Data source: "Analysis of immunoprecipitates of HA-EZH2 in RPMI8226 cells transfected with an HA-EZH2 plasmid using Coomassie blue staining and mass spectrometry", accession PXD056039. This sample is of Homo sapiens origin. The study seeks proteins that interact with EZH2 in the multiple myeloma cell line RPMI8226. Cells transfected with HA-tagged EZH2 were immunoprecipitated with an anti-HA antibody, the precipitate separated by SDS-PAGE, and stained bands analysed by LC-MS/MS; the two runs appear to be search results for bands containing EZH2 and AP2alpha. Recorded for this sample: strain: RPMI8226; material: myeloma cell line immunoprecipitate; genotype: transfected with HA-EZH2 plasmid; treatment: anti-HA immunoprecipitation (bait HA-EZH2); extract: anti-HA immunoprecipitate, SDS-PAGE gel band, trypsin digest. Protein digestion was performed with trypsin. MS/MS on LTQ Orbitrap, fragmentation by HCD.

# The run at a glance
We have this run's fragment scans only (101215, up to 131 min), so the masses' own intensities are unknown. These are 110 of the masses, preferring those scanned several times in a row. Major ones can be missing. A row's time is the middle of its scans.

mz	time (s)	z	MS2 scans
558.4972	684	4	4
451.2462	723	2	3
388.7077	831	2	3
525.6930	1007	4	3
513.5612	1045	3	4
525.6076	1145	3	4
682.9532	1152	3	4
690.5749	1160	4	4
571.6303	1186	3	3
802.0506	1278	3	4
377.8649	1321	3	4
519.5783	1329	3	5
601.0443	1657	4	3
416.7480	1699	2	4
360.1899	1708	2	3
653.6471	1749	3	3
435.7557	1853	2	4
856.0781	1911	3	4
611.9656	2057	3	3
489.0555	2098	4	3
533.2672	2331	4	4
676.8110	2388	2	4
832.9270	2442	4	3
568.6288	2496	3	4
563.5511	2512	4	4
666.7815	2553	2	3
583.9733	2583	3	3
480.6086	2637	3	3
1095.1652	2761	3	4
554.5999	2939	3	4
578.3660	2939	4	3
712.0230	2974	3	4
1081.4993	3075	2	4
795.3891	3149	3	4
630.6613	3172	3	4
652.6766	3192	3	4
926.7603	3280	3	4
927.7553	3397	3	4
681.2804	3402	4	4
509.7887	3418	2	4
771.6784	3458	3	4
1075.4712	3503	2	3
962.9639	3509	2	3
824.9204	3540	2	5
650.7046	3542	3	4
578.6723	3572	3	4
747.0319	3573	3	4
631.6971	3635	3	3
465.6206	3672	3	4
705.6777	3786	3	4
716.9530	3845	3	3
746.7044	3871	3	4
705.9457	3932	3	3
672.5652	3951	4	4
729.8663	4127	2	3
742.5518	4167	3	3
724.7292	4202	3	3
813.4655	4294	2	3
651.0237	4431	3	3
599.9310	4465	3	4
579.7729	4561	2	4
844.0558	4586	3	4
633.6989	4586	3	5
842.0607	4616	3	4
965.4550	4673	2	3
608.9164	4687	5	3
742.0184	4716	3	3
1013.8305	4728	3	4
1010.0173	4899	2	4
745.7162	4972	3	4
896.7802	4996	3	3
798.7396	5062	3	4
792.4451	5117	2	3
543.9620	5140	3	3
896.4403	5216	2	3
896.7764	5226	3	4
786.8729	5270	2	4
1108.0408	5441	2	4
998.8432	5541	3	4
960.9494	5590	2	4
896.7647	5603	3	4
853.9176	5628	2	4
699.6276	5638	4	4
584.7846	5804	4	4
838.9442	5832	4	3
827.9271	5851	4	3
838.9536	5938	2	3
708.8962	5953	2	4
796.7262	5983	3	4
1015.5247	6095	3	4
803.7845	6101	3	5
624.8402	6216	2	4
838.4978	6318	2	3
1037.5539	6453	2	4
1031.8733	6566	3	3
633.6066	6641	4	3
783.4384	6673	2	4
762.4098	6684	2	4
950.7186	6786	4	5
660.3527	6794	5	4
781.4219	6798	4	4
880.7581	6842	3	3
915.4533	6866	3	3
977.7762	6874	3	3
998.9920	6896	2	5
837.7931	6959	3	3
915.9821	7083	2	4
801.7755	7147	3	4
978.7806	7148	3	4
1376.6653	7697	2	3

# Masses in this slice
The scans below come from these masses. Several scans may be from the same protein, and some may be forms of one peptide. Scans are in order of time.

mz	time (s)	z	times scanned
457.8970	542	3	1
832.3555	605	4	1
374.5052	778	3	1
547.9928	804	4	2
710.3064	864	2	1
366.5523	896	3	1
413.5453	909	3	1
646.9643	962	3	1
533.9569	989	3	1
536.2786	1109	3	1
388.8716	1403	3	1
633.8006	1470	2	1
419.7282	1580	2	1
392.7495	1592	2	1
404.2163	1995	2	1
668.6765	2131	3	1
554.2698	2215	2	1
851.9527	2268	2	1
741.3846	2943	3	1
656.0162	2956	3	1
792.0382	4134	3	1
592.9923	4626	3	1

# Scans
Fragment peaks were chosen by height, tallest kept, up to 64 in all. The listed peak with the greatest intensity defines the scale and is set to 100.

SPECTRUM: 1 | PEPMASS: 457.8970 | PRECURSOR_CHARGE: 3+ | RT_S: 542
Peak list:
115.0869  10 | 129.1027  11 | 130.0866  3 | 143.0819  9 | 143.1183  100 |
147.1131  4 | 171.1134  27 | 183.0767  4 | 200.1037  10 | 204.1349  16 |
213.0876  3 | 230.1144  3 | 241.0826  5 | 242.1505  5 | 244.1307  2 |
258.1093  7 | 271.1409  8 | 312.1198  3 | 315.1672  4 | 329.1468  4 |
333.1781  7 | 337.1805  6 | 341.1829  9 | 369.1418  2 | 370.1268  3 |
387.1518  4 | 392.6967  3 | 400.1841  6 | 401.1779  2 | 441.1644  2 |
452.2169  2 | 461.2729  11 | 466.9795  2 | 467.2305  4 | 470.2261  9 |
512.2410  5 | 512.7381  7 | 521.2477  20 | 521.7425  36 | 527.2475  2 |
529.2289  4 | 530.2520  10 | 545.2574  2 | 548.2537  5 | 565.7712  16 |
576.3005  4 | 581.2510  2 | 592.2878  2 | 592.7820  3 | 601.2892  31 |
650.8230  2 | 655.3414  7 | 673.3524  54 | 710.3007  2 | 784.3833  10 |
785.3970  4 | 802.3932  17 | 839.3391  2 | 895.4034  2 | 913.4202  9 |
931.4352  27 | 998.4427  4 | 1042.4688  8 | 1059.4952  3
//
Possible identities:
1) AVAAQEEPDKEGK (prob. 99%)
Protein: Lysine-specific demethylase 9 (RSBN1, Q5VWQ0)
Fragment annotation: {"143.1183": "a2", "673.3524": "y6", "521.7425": "y9-17^2", "601.2892": "y11^2", "931.4352": "y8", "171.1134": "b2", "521.2477": "y9-18^2", "802.3932": "y7", "204.1349": "y2", "565.7712": "y10^2", "129.1027": "y1-18", "461.2729": "y4", "784.3833": "y7-18", "530.2520": "y9^2", "200.1037": "internal AQ", "115.0869": "internal AA-28", "341.1829": "internal PDK", "470.2261": "internal EPDK", "913.4202": "y8-18", "143.0819": "internal AA", "271.1409": "internal AAQ", "1042.4688": "y9-17", "333.1781": "y3", "258.1093": "internal QE", "655.3414": "y6-18", "400.1841": "internal AAQE", "337.1805": "y6^2", "242.1505": "b3", "576.3005": "y5", "329.1468": "internal AQE", "147.1131": "y1", "315.1672": "y3-18", "387.1518": "internal QEE", "392.6967": "y7-18^2", "592.7820": "y11-17^2", "1059.4952": "y9", "230.1144": "internal QE-28", "213.0876": "internal PD", "130.0866": "y1-17", "527.2475": "internal PDKEG", "244.1307": "internal DK", "452.2169": "p-17^3", "369.1418": "internal QEE-18", "650.8230": "y12^2", "592.2878": "y11-18^2"}

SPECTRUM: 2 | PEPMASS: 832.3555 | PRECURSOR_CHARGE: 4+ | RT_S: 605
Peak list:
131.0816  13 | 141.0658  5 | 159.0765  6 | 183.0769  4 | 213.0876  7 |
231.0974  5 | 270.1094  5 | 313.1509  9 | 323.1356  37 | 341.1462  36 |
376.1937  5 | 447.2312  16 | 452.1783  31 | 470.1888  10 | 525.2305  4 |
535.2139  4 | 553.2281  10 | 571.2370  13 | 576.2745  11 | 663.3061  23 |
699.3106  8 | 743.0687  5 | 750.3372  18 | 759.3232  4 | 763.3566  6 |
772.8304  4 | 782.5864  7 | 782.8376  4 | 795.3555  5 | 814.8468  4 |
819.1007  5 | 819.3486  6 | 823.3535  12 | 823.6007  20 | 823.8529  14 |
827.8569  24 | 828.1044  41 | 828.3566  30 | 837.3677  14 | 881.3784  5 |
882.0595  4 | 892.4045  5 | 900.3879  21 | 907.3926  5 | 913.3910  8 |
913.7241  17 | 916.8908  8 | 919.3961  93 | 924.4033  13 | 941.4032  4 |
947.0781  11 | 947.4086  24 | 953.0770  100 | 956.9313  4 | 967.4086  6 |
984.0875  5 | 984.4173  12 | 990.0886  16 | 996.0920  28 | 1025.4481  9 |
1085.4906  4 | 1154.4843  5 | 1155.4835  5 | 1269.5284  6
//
Possible identities: no reliable match

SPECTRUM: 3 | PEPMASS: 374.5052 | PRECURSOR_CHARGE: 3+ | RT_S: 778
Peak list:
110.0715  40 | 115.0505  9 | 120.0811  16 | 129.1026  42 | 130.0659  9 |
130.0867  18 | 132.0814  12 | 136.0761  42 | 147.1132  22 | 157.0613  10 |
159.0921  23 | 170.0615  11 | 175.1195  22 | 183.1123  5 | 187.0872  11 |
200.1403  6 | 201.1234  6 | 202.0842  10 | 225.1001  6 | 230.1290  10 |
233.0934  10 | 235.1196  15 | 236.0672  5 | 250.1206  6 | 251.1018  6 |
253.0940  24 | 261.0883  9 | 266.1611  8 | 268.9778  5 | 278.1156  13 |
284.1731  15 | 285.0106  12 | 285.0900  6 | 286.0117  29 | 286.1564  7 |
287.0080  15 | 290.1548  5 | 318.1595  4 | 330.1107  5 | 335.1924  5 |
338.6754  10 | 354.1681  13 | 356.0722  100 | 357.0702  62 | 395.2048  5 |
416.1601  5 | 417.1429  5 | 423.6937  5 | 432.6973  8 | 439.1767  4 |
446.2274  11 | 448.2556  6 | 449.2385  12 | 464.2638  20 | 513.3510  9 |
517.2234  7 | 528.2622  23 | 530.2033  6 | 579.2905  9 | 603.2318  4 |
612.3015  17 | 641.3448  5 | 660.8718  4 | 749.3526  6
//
Possible identities:
1) AWDHYNSTK (prob. 99%)
Protein: Serine/threonine-protein kinase haspin (HASPIN, Q8TF76)
Fragment annotation: {"129.1026": "y1-18", "136.0761": "Imm-Y", "110.0715": "Imm-H", "159.0921": "y3-18^2", "147.1132": "y1", "130.0867": "y1-17", "612.3015": "y5", "449.2385": "y4", "230.1290": "a2", "432.6973": "y7^2", "517.2234": "y8-17^2", "749.3526": "y6", "530.2033": "internal DHYN", "335.1924": "y3", "416.1601": "internal DHY", "423.6937": "y7-18^2", "439.1767": "internal WDH"}

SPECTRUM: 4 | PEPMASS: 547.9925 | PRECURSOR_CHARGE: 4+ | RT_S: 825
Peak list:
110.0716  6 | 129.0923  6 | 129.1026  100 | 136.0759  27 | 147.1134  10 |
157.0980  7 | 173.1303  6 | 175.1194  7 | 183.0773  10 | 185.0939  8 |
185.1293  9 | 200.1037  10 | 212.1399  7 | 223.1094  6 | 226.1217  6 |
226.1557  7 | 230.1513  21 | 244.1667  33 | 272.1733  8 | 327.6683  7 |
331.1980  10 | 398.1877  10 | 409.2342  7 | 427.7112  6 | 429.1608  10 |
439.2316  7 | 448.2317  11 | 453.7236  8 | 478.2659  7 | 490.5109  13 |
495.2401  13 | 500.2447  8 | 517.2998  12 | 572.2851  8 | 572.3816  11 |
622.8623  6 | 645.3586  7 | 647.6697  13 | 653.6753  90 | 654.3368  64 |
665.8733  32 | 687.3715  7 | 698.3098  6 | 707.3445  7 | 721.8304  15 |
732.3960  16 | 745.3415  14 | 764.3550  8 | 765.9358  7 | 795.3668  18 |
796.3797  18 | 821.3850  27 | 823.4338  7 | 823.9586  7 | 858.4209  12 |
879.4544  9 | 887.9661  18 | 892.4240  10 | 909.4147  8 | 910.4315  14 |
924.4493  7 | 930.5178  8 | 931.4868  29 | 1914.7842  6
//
Possible identities: unknown

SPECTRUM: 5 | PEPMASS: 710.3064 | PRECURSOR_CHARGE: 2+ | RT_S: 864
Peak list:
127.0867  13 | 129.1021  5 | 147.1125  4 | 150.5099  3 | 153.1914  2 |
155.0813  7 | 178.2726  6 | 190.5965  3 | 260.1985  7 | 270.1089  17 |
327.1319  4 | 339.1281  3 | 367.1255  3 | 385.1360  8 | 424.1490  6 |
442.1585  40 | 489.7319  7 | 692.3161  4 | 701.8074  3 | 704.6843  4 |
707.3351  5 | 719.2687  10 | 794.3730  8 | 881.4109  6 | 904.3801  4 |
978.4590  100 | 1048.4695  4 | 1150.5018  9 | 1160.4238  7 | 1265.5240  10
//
Possible identities: no peptide assigned

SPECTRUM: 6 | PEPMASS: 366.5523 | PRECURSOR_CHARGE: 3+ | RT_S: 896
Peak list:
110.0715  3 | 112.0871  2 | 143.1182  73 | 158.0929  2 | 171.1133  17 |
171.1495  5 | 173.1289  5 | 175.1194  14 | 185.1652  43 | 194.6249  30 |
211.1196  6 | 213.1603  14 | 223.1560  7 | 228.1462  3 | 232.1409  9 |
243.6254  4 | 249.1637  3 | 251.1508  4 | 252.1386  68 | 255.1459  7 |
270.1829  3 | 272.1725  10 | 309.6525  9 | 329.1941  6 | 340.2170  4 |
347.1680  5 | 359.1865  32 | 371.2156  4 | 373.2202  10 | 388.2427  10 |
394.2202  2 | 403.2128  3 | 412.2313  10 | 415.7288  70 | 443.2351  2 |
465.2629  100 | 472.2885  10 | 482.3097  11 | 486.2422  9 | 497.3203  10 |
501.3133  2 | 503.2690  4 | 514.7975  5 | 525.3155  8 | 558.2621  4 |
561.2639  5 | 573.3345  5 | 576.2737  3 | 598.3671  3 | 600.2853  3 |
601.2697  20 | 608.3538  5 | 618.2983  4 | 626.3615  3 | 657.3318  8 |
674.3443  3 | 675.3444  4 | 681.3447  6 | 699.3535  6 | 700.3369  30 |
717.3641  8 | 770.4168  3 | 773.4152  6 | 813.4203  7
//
Possible identities:
1) ARPSLTVTPR (prob. 90%)
Protein: Serine/threonine-protein kinase haspin (HASPIN, Q8TF76)
Fragment annotation: {"175.1194": "y1", "497.3203": "a5", "272.1725": "y2", "412.2313": "b4", "373.2202": "y3", "472.2885": "y4", "525.3155": "b5", "255.1459": "y2-17", "211.1196": "b2-17", "573.3345": "y5", "608.3538": "b6-18", "228.1462": "b2", "626.3615": "b6", "598.3671": "a6", "112.0871": "Imm-R-17", "394.2202": "b4-18", "158.0929": "y1-17"}
Looks chimeric with: AVVIVDDRGR, 3+, precursor 367.21. Ions: b2 171.1133, y2 232.1409, b3 270.1829, y3 388.2427, y4 503.2690, y5 618.2983, y6 717.3641

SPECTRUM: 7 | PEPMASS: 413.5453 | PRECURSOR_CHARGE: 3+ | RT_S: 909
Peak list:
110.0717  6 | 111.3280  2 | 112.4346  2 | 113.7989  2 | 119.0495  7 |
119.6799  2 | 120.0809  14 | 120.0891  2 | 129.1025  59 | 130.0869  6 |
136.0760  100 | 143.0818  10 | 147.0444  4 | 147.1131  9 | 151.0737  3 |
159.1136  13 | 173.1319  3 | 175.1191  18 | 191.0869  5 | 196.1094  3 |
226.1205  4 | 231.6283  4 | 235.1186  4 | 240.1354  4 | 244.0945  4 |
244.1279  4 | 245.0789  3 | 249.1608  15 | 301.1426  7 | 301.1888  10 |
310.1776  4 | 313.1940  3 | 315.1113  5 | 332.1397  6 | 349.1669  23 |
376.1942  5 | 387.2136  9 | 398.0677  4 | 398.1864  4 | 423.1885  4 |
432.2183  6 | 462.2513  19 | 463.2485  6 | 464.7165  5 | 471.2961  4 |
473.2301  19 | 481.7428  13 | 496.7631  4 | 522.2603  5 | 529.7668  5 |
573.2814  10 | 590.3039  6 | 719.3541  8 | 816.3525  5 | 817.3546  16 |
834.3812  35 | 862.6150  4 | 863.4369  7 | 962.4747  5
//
Possible identities:
1) YLKDEQLC(pam)R (prob. 90%)
Protein: Lysine-specific demethylase 9 (RSBN1, Q5VWQ0)
Fragment annotation: {"136.0760": "Imm-Y", "834.3812": "y6", "349.1669": "y2", "462.2513": "y3", "473.2301": "y7-17^2", "175.1191": "y1", "817.3546": "y6-17", "249.1608": "a2", "481.7428": "y7^2", "573.2814": "y4-17", "719.3541": "y5", "590.3039": "y4", "332.1397": "y2-17", "962.4747": "y7", "529.7668": "y8-17^2", "244.1279": "internal KD", "231.6283": "y3^2", "245.0789": "internal DE"}

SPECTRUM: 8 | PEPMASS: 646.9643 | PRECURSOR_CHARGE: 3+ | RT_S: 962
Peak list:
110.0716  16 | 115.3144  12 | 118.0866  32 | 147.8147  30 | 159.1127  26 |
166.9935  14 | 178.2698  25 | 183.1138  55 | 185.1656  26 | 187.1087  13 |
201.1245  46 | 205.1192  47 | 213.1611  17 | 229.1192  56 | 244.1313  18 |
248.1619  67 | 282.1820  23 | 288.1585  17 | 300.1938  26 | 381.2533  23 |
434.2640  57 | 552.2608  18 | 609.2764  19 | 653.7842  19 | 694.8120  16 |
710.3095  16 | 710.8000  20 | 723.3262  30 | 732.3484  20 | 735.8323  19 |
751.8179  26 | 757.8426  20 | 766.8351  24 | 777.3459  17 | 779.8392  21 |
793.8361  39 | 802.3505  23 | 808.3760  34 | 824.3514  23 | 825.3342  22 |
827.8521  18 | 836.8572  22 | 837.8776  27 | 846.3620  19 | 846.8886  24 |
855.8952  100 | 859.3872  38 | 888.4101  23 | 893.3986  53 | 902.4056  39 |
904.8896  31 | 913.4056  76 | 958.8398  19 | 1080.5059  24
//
Possible identities:
1) LDSDQQHNLQEHSTTSV (prob. 99%)
Protein: Lysine-specific demethylase 9 (RSBN1, Q5VWQ0)
Fragment annotation: {"855.8952": "y15^2", "913.4056": "y16^2", "229.1192": "b2", "205.1192": "y2", "201.1245": "a2", "902.4056": "b16-18^2", "118.0866": "y1", "904.8896": "y16-17^2", "723.3262": "b12^2", "846.8886": "y15-18^2", "888.4101": "y8", "824.3514": "b7", "757.8426": "b13-18^2", "609.2764": "y16^3", "288.1585": "a3", "110.0716": "Imm-H", "187.1087": "y2-18"}

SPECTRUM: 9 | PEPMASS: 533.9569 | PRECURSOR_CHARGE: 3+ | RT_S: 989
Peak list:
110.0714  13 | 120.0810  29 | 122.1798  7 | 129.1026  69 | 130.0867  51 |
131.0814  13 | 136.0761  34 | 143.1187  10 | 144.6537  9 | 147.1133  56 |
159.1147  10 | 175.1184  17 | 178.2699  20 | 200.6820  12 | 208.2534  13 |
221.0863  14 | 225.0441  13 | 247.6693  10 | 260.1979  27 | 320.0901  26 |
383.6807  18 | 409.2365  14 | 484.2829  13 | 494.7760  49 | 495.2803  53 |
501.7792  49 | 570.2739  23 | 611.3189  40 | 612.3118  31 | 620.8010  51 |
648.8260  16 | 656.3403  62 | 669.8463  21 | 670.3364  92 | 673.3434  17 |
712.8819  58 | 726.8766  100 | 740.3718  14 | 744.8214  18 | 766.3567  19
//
Possible identities:
1) DRIPEERNETVLK as its M+1 isotope (prob. 99%)
Protein: Exocyst complex component 6 (EXOC6, Q8TAG9)
Fragment annotation: {"726.8766": "b12^2", "670.3364": "b11^2", "129.1026": "y1-18", "147.1133": "y1", "495.2803": "y12^3", "620.8010": "b10^2", "130.0867": "y1-17", "494.7760": "y8^2", "611.3189": "b5", "260.1979": "y2", "570.2739": "b9^2"}

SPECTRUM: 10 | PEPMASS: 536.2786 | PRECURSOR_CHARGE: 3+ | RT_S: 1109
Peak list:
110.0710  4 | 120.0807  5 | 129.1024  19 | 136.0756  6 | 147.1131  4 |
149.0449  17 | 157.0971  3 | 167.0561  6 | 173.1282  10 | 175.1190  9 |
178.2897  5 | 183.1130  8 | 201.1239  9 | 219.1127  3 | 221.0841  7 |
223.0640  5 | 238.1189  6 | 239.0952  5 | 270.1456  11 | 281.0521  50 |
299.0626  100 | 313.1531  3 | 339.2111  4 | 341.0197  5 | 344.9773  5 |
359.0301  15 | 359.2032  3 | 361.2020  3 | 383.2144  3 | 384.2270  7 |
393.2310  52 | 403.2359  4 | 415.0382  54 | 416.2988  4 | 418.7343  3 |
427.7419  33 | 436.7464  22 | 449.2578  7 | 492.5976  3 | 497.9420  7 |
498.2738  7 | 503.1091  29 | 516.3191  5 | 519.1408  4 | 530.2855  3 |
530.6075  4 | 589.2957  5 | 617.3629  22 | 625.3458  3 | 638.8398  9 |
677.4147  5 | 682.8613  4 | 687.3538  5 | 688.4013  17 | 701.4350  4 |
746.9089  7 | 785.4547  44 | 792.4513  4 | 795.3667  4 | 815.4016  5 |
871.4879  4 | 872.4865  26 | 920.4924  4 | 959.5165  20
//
Possible identities:
1) DSKVEQQDNFLKR (prob. 90%)
Protein: mRNA export factor GLE1 (GLE1, Q53GS7)
Fragment annotation: {"638.8398": "y10^2", "175.1190": "y1", "498.2738": "y12^3 13C", "497.9420": "y12^3", "677.4147": "y5", "815.4016": "b7", "120.0807": "Imm-F", "589.2957": "y9^2", "416.2988": "y3", "792.4513": "y6", "920.4924": "y7", "530.6075": "p-17^3", "339.2111": "y5^2", "530.2855": "p-18^3", "313.1531": "b3-18"}

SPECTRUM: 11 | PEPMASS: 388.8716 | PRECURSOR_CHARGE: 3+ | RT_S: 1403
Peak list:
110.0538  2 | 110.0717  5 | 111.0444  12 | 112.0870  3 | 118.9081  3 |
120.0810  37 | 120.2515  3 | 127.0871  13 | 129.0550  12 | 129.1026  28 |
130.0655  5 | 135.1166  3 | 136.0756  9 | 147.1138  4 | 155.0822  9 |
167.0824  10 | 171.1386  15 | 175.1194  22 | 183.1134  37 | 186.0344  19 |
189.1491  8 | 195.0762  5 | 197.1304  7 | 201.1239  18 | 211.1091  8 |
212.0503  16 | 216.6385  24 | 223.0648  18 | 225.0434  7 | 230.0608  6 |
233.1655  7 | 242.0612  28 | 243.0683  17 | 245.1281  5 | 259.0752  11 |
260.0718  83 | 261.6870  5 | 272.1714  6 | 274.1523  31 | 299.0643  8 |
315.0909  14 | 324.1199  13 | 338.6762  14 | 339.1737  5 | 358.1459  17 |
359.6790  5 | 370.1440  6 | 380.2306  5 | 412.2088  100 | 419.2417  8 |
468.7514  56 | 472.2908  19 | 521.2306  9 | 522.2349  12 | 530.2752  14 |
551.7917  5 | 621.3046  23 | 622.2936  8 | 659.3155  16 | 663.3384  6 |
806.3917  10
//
Possible identities:
1) EVLFEDRTR (prob. 99%)
Protein: Lysine-specific demethylase 9 (RSBN1, Q5VWQ0)
Fragment annotation: {"412.2088": "y6^2", "468.7514": "y7^2", "120.0810": "Imm-F", "274.1523": "y4^2", "216.6385": "y3^2", "175.1194": "y1", "201.1239": "a2", "659.3155": "y5-17", "530.2752": "y4-17", "338.6762": "y5^2", "211.1091": "b2-18", "112.0870": "Imm-R-17"}

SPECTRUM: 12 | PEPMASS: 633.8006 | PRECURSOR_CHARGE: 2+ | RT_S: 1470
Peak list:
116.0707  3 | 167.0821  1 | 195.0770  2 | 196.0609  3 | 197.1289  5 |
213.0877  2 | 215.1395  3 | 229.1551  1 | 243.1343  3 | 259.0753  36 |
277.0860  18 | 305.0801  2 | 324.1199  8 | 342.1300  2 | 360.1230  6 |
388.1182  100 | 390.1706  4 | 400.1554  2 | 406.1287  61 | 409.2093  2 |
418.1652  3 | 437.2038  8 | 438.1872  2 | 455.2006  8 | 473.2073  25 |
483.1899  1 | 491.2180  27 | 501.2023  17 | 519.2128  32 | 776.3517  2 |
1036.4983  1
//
Possible identities:
1) TEFITQEENR (prob. 60%)
Protein: Protein DBF4 homolog A (DBF4, Q9UBU7), if the peptide is right
Fragment annotation: {"776.3517": "y6", "213.0877": "b2-18", "1036.4983": "y8"}

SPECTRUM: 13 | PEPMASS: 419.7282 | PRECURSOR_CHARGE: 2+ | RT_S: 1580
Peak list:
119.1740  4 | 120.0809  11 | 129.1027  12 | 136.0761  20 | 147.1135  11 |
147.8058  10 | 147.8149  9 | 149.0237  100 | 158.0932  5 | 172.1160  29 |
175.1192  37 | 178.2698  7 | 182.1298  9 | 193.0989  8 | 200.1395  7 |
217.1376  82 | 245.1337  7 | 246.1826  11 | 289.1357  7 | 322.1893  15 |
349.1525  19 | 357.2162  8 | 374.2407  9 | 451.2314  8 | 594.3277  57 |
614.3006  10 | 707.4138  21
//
Possible identities:
1) MLGYQVK (prob. 98%)
Protein: mRNA export factor GLE1 (GLE1, Q53GS7)
Fragment annotation: {"217.1376": "a2", "594.3277": "y5", "707.4138": "y6", "136.0761": "Imm-Y", "349.1525": "internal GYQ", "129.1027": "y1-18", "246.1826": "y2", "147.1135": "y1", "374.2407": "y3", "357.2162": "y3-17", "245.1337": "b2"}

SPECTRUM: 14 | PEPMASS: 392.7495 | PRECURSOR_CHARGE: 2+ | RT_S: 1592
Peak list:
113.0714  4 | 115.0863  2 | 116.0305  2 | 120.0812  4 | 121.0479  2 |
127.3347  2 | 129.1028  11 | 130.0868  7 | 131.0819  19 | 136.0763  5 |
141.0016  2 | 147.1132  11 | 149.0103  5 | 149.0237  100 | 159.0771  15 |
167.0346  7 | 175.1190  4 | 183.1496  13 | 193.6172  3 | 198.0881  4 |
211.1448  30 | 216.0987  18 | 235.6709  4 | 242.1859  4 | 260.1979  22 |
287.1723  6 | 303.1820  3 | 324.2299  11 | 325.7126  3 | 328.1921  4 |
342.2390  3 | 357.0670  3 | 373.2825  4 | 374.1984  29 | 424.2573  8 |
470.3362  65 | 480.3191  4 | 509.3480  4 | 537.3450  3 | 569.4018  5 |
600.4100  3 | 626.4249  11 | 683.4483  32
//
Possible identities:
1) TGGVPLIK (prob. 99%)
Protein: Lysine-specific demethylase 9 (RSBN1, Q5VWQ0) (or a close relative)
Fragment annotation: {"470.3362": "y4", "683.4483": "y7", "211.1448": "internal PL", "260.1979": "y2", "131.0819": "a2", "216.0987": "b3", "159.0771": "b2", "183.1496": "internal PL-28", "129.1028": "y1-18", "324.2299": "internal PLI", "147.1132": "y1", "626.4249": "y6", "130.0868": "y1-17", "569.4018": "y5", "235.6709": "y4^2", "373.2825": "y3", "198.0881": "b3-18", "242.1859": "y2-18"}

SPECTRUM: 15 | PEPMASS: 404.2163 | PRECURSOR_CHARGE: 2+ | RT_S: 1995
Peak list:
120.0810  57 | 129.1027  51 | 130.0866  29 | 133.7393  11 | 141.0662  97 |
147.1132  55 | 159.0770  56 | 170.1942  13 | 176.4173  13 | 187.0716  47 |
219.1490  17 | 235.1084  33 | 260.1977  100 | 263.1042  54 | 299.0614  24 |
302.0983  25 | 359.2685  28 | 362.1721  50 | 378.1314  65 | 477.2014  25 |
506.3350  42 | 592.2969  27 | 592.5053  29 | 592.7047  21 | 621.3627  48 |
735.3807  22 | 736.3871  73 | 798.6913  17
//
Possible identities:
1) ADDFVLK (prob. 99%)
Protein: Lysine-specific demethylase 9 (RSBN1, Q5VWQ0)
Fragment annotation: {"260.1977": "y2", "736.3871": "y6", "378.1314": "internal DDF", "120.0810": "Imm-F", "159.0770": "a2", "147.1132": "y1", "263.1042": "internal DF", "129.1027": "y1-18", "362.1721": "internal DFV", "621.3627": "y5", "187.0716": "b2", "506.3350": "y4", "235.1084": "internal DF-28", "130.0866": "y1-17", "359.2685": "y3", "302.0983": "b3", "477.2014": "internal DDFV"}

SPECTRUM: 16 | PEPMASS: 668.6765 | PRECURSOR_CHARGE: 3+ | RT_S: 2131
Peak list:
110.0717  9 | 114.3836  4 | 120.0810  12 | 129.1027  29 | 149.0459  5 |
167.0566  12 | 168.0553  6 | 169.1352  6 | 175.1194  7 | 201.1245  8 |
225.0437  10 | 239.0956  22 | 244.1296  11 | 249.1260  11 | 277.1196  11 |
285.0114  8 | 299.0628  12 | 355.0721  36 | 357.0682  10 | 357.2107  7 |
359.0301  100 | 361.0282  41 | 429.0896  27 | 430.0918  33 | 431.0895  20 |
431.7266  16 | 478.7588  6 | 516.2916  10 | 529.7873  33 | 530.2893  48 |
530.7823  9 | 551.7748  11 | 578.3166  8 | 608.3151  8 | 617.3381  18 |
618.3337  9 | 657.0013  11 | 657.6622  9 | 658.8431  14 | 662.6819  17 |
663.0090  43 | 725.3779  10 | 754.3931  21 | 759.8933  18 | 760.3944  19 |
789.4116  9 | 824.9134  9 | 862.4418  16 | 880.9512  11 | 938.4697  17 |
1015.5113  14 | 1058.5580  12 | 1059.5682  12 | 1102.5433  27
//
Possible identities:
1) KDIETTTISNFHTQVNR (prob. 99%)
Protein: Lysine-specific demethylase 9 (RSBN1, Q5VWQ0)
Fragment annotation: {"663.0090": "p-17^3", "1102.5433": "y9", "754.3931": "y6", "760.3944": "y13^2 13C", "759.8933": "y13^2", "617.3381": "y5", "938.4697": "y16^2", "662.6819": "p-18^3", "1015.5113": "y8", "658.8431": "y11^2", "120.0810": "Imm-F", "880.9512": "y15^2", "244.1296": "b2", "551.7748": "y9^2", "516.2916": "y4", "110.0717": "Imm-H", "789.4116": "b7", "608.3151": "y10^2", "175.1194": "y1", "357.2107": "b3"}

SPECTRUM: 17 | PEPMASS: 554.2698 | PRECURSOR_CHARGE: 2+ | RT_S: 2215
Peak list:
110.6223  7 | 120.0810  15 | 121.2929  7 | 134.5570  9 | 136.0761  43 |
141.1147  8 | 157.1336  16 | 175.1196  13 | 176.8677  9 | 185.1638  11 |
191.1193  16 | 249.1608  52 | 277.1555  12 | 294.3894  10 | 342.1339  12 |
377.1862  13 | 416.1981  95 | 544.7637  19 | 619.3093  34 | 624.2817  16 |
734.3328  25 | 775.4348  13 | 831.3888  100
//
Possible identities:
1) YLPDELSDR (prob. 99%)
Protein: LON peptidase N-terminal domain and RING finger protein 2 (LONRF2, Q1L5Z9)
Fragment annotation: {"831.3888": "y7", "416.1981": "y7^2", "249.1608": "a2", "136.0761": "Imm-Y", "619.3093": "y5", "734.3328": "y6", "175.1196": "y1", "342.1339": "internal PDE", "277.1555": "b2"}

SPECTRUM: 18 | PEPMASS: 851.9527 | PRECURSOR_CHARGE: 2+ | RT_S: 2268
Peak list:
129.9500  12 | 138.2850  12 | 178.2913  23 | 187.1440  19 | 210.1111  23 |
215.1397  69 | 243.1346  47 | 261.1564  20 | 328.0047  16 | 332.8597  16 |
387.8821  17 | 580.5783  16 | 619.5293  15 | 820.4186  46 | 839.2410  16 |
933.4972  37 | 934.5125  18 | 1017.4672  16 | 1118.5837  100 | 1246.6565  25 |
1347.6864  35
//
Possible identities:
1) EILTQGQINSTSGLNK (prob. 90%)
Protein: Lysine-specific demethylase 9 (RSBN1, Q5VWQ0)
Fragment annotation: {"1118.5837": "y11", "215.1397": "a2", "243.1346": "b2", "820.4186": "y8", "933.4972": "y9", "1347.6864": "y13", "261.1564": "y2"}

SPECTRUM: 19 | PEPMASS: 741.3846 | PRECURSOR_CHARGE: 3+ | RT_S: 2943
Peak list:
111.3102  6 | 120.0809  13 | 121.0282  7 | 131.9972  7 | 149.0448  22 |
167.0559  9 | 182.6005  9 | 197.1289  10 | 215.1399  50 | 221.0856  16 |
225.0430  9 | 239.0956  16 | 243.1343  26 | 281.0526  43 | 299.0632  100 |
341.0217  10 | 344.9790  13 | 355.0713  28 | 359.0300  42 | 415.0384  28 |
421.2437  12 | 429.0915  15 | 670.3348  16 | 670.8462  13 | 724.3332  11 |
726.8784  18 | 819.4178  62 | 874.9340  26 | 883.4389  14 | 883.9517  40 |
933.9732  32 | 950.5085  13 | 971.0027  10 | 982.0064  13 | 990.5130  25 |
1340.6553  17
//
Possible identities:
1) EILTQGQINSTSGLNKESFR (prob. 90%)
Protein: Lysine-specific demethylase 9 (RSBN1, Q5VWQ0)
Fragment annotation: {"819.4178": "y15^2", "215.1399": "a2", "933.9732": "y17^2", "243.1343": "b2", "874.9340": "y16-17^2", "990.5130": "y18^2", "726.8784": "y13^2", "670.3348": "y12^2", "883.4389": "y16^2", "120.0809": "Imm-F", "982.0064": "y18-17^2", "950.5085": "y8"}

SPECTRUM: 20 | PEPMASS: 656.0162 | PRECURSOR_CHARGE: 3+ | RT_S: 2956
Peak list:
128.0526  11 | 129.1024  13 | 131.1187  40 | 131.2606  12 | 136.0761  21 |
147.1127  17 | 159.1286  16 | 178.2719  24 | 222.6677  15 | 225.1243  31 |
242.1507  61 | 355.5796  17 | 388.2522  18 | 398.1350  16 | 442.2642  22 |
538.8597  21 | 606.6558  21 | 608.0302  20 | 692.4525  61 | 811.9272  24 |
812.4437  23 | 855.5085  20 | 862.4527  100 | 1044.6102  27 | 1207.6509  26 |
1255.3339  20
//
Possible identities:
1) IQTDGDKYGGTSIQLQLK as its M+1 isotope (prob. 90%)
Protein: Protein DBF4 homolog A (DBF4, Q9UBU7)
Fragment annotation: {"862.4527": "y16^2", "242.1507": "b2", "225.1243": "b2-17", "1044.6102": "y10", "1207.6509": "y11", "811.9272": "y15^2", "442.2642": "internal SIQL", "136.0761": "Imm-Y", "388.2522": "y3", "147.1127": "y1", "129.1024": "y1-18"}

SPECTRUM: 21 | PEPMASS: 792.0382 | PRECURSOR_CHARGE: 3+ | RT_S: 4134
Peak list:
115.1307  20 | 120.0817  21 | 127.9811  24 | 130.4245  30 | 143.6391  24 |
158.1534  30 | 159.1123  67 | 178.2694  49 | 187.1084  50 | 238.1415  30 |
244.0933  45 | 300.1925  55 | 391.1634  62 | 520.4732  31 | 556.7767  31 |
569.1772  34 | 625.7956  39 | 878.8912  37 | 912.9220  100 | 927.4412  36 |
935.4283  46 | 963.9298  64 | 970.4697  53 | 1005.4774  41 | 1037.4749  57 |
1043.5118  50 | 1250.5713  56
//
Possible identities:
1) SVLFGLM(ox)NSGTPEDSEFRADGK as its M+1 isotope (prob. 90%)
Protein: Serine/threonine-protein kinase haspin (HASPIN, Q8TF76)
Fragment annotation: {"159.1123": "a2", "963.9298": "y18^2", "1037.4749": "y19^2", "1250.5713": "y11", "300.1925": "b3", "187.1084": "b2", "935.4283": "y17^2", "244.0933": "internal ADG", "1005.4774": "b10-17", "625.7956": "y11^2", "878.8912": "y16^2", "120.0817": "Imm-F"}

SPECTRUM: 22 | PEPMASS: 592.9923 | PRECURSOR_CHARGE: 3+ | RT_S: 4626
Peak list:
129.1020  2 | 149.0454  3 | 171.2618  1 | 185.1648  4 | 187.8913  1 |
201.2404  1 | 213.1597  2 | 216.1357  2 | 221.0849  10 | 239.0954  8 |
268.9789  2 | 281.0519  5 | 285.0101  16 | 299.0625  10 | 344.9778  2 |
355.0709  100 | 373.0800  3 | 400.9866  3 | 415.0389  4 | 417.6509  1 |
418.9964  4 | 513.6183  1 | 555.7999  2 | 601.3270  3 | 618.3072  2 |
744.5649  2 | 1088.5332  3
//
Possible identities:
1) IVISKFPFQDPDLEK as its M+1 isotope (prob. 80%)
Protein: Exocyst complex component 6 (EXOC6, Q8TAG9), if the peptide is right
Fragment annotation: {"185.1648": "a2", "1088.5332": "y9", "601.3270": "y5", "618.3072": "y10^2", "129.1020": "y1-18", "213.1597": "b2"}

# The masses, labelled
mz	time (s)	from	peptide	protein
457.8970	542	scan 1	AVAAQEEPDKEGK	RSBN1
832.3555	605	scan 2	unknown	-
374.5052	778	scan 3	AWDHYNSTK	HASPIN
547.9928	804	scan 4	unknown	-
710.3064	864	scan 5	unknown	-
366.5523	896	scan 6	ARPSLTVTPR	HASPIN
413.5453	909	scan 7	YLKDEQLC(pam)R	RSBN1
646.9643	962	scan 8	LDSDQQHNLQEHSTTSV	RSBN1
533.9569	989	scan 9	DRIPEERNETVLK as its M+1 isotope	EXOC6
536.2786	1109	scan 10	DSKVEQQDNFLKR	GLE1
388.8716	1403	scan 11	EVLFEDRTR	RSBN1
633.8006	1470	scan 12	TEFITQEENR (uncertain)	DBF4, if the peptide is right
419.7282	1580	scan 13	MLGYQVK	GLE1
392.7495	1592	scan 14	TGGVPLIK	RSBN1 (or a close relative)
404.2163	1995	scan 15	ADDFVLK	RSBN1
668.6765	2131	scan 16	KDIETTTISNFHTQVNR	RSBN1
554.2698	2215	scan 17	YLPDELSDR	LONRF2
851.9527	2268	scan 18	EILTQGQINSTSGLNK	RSBN1
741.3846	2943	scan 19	EILTQGQINSTSGLNKESFR	RSBN1
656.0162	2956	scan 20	IQTDGDKYGGTSIQLQLK as its M+1 isotope	DBF4
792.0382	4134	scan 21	SVLFGLM(ox)NSGTPEDSEFRADGK as its M+1 isotope	HASPIN
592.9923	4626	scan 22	IVISKFPFQDPDLEK as its M+1 isotope (uncertain)	EXOC6, if the peptide is right

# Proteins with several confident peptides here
- Scans 1, 7, 8, 11, 14, 15, 16, 18 and 19: 9 peptides of Lysine-specific demethylase 9 (RSBN1, Q5VWQ0). These scans cover residues 61-73, 223-230, 246-252, 291-319, 446-462, 572-580 and 786-802 of its 802 residues. 1 of the peptides could also come from a close relative.
- Scans 3, 6 and 21: 3 peptides of Serine/threonine-protein kinase haspin (HASPIN, Q8TF76). These scans cover residues 105-114, 243-264 and 576-584 of its 798 residues.
- Scans 10 and 13: 2 peptides of mRNA export factor GLE1 (GLE1, Q53GS7). These scans cover residues 550-569 of its 698 residues.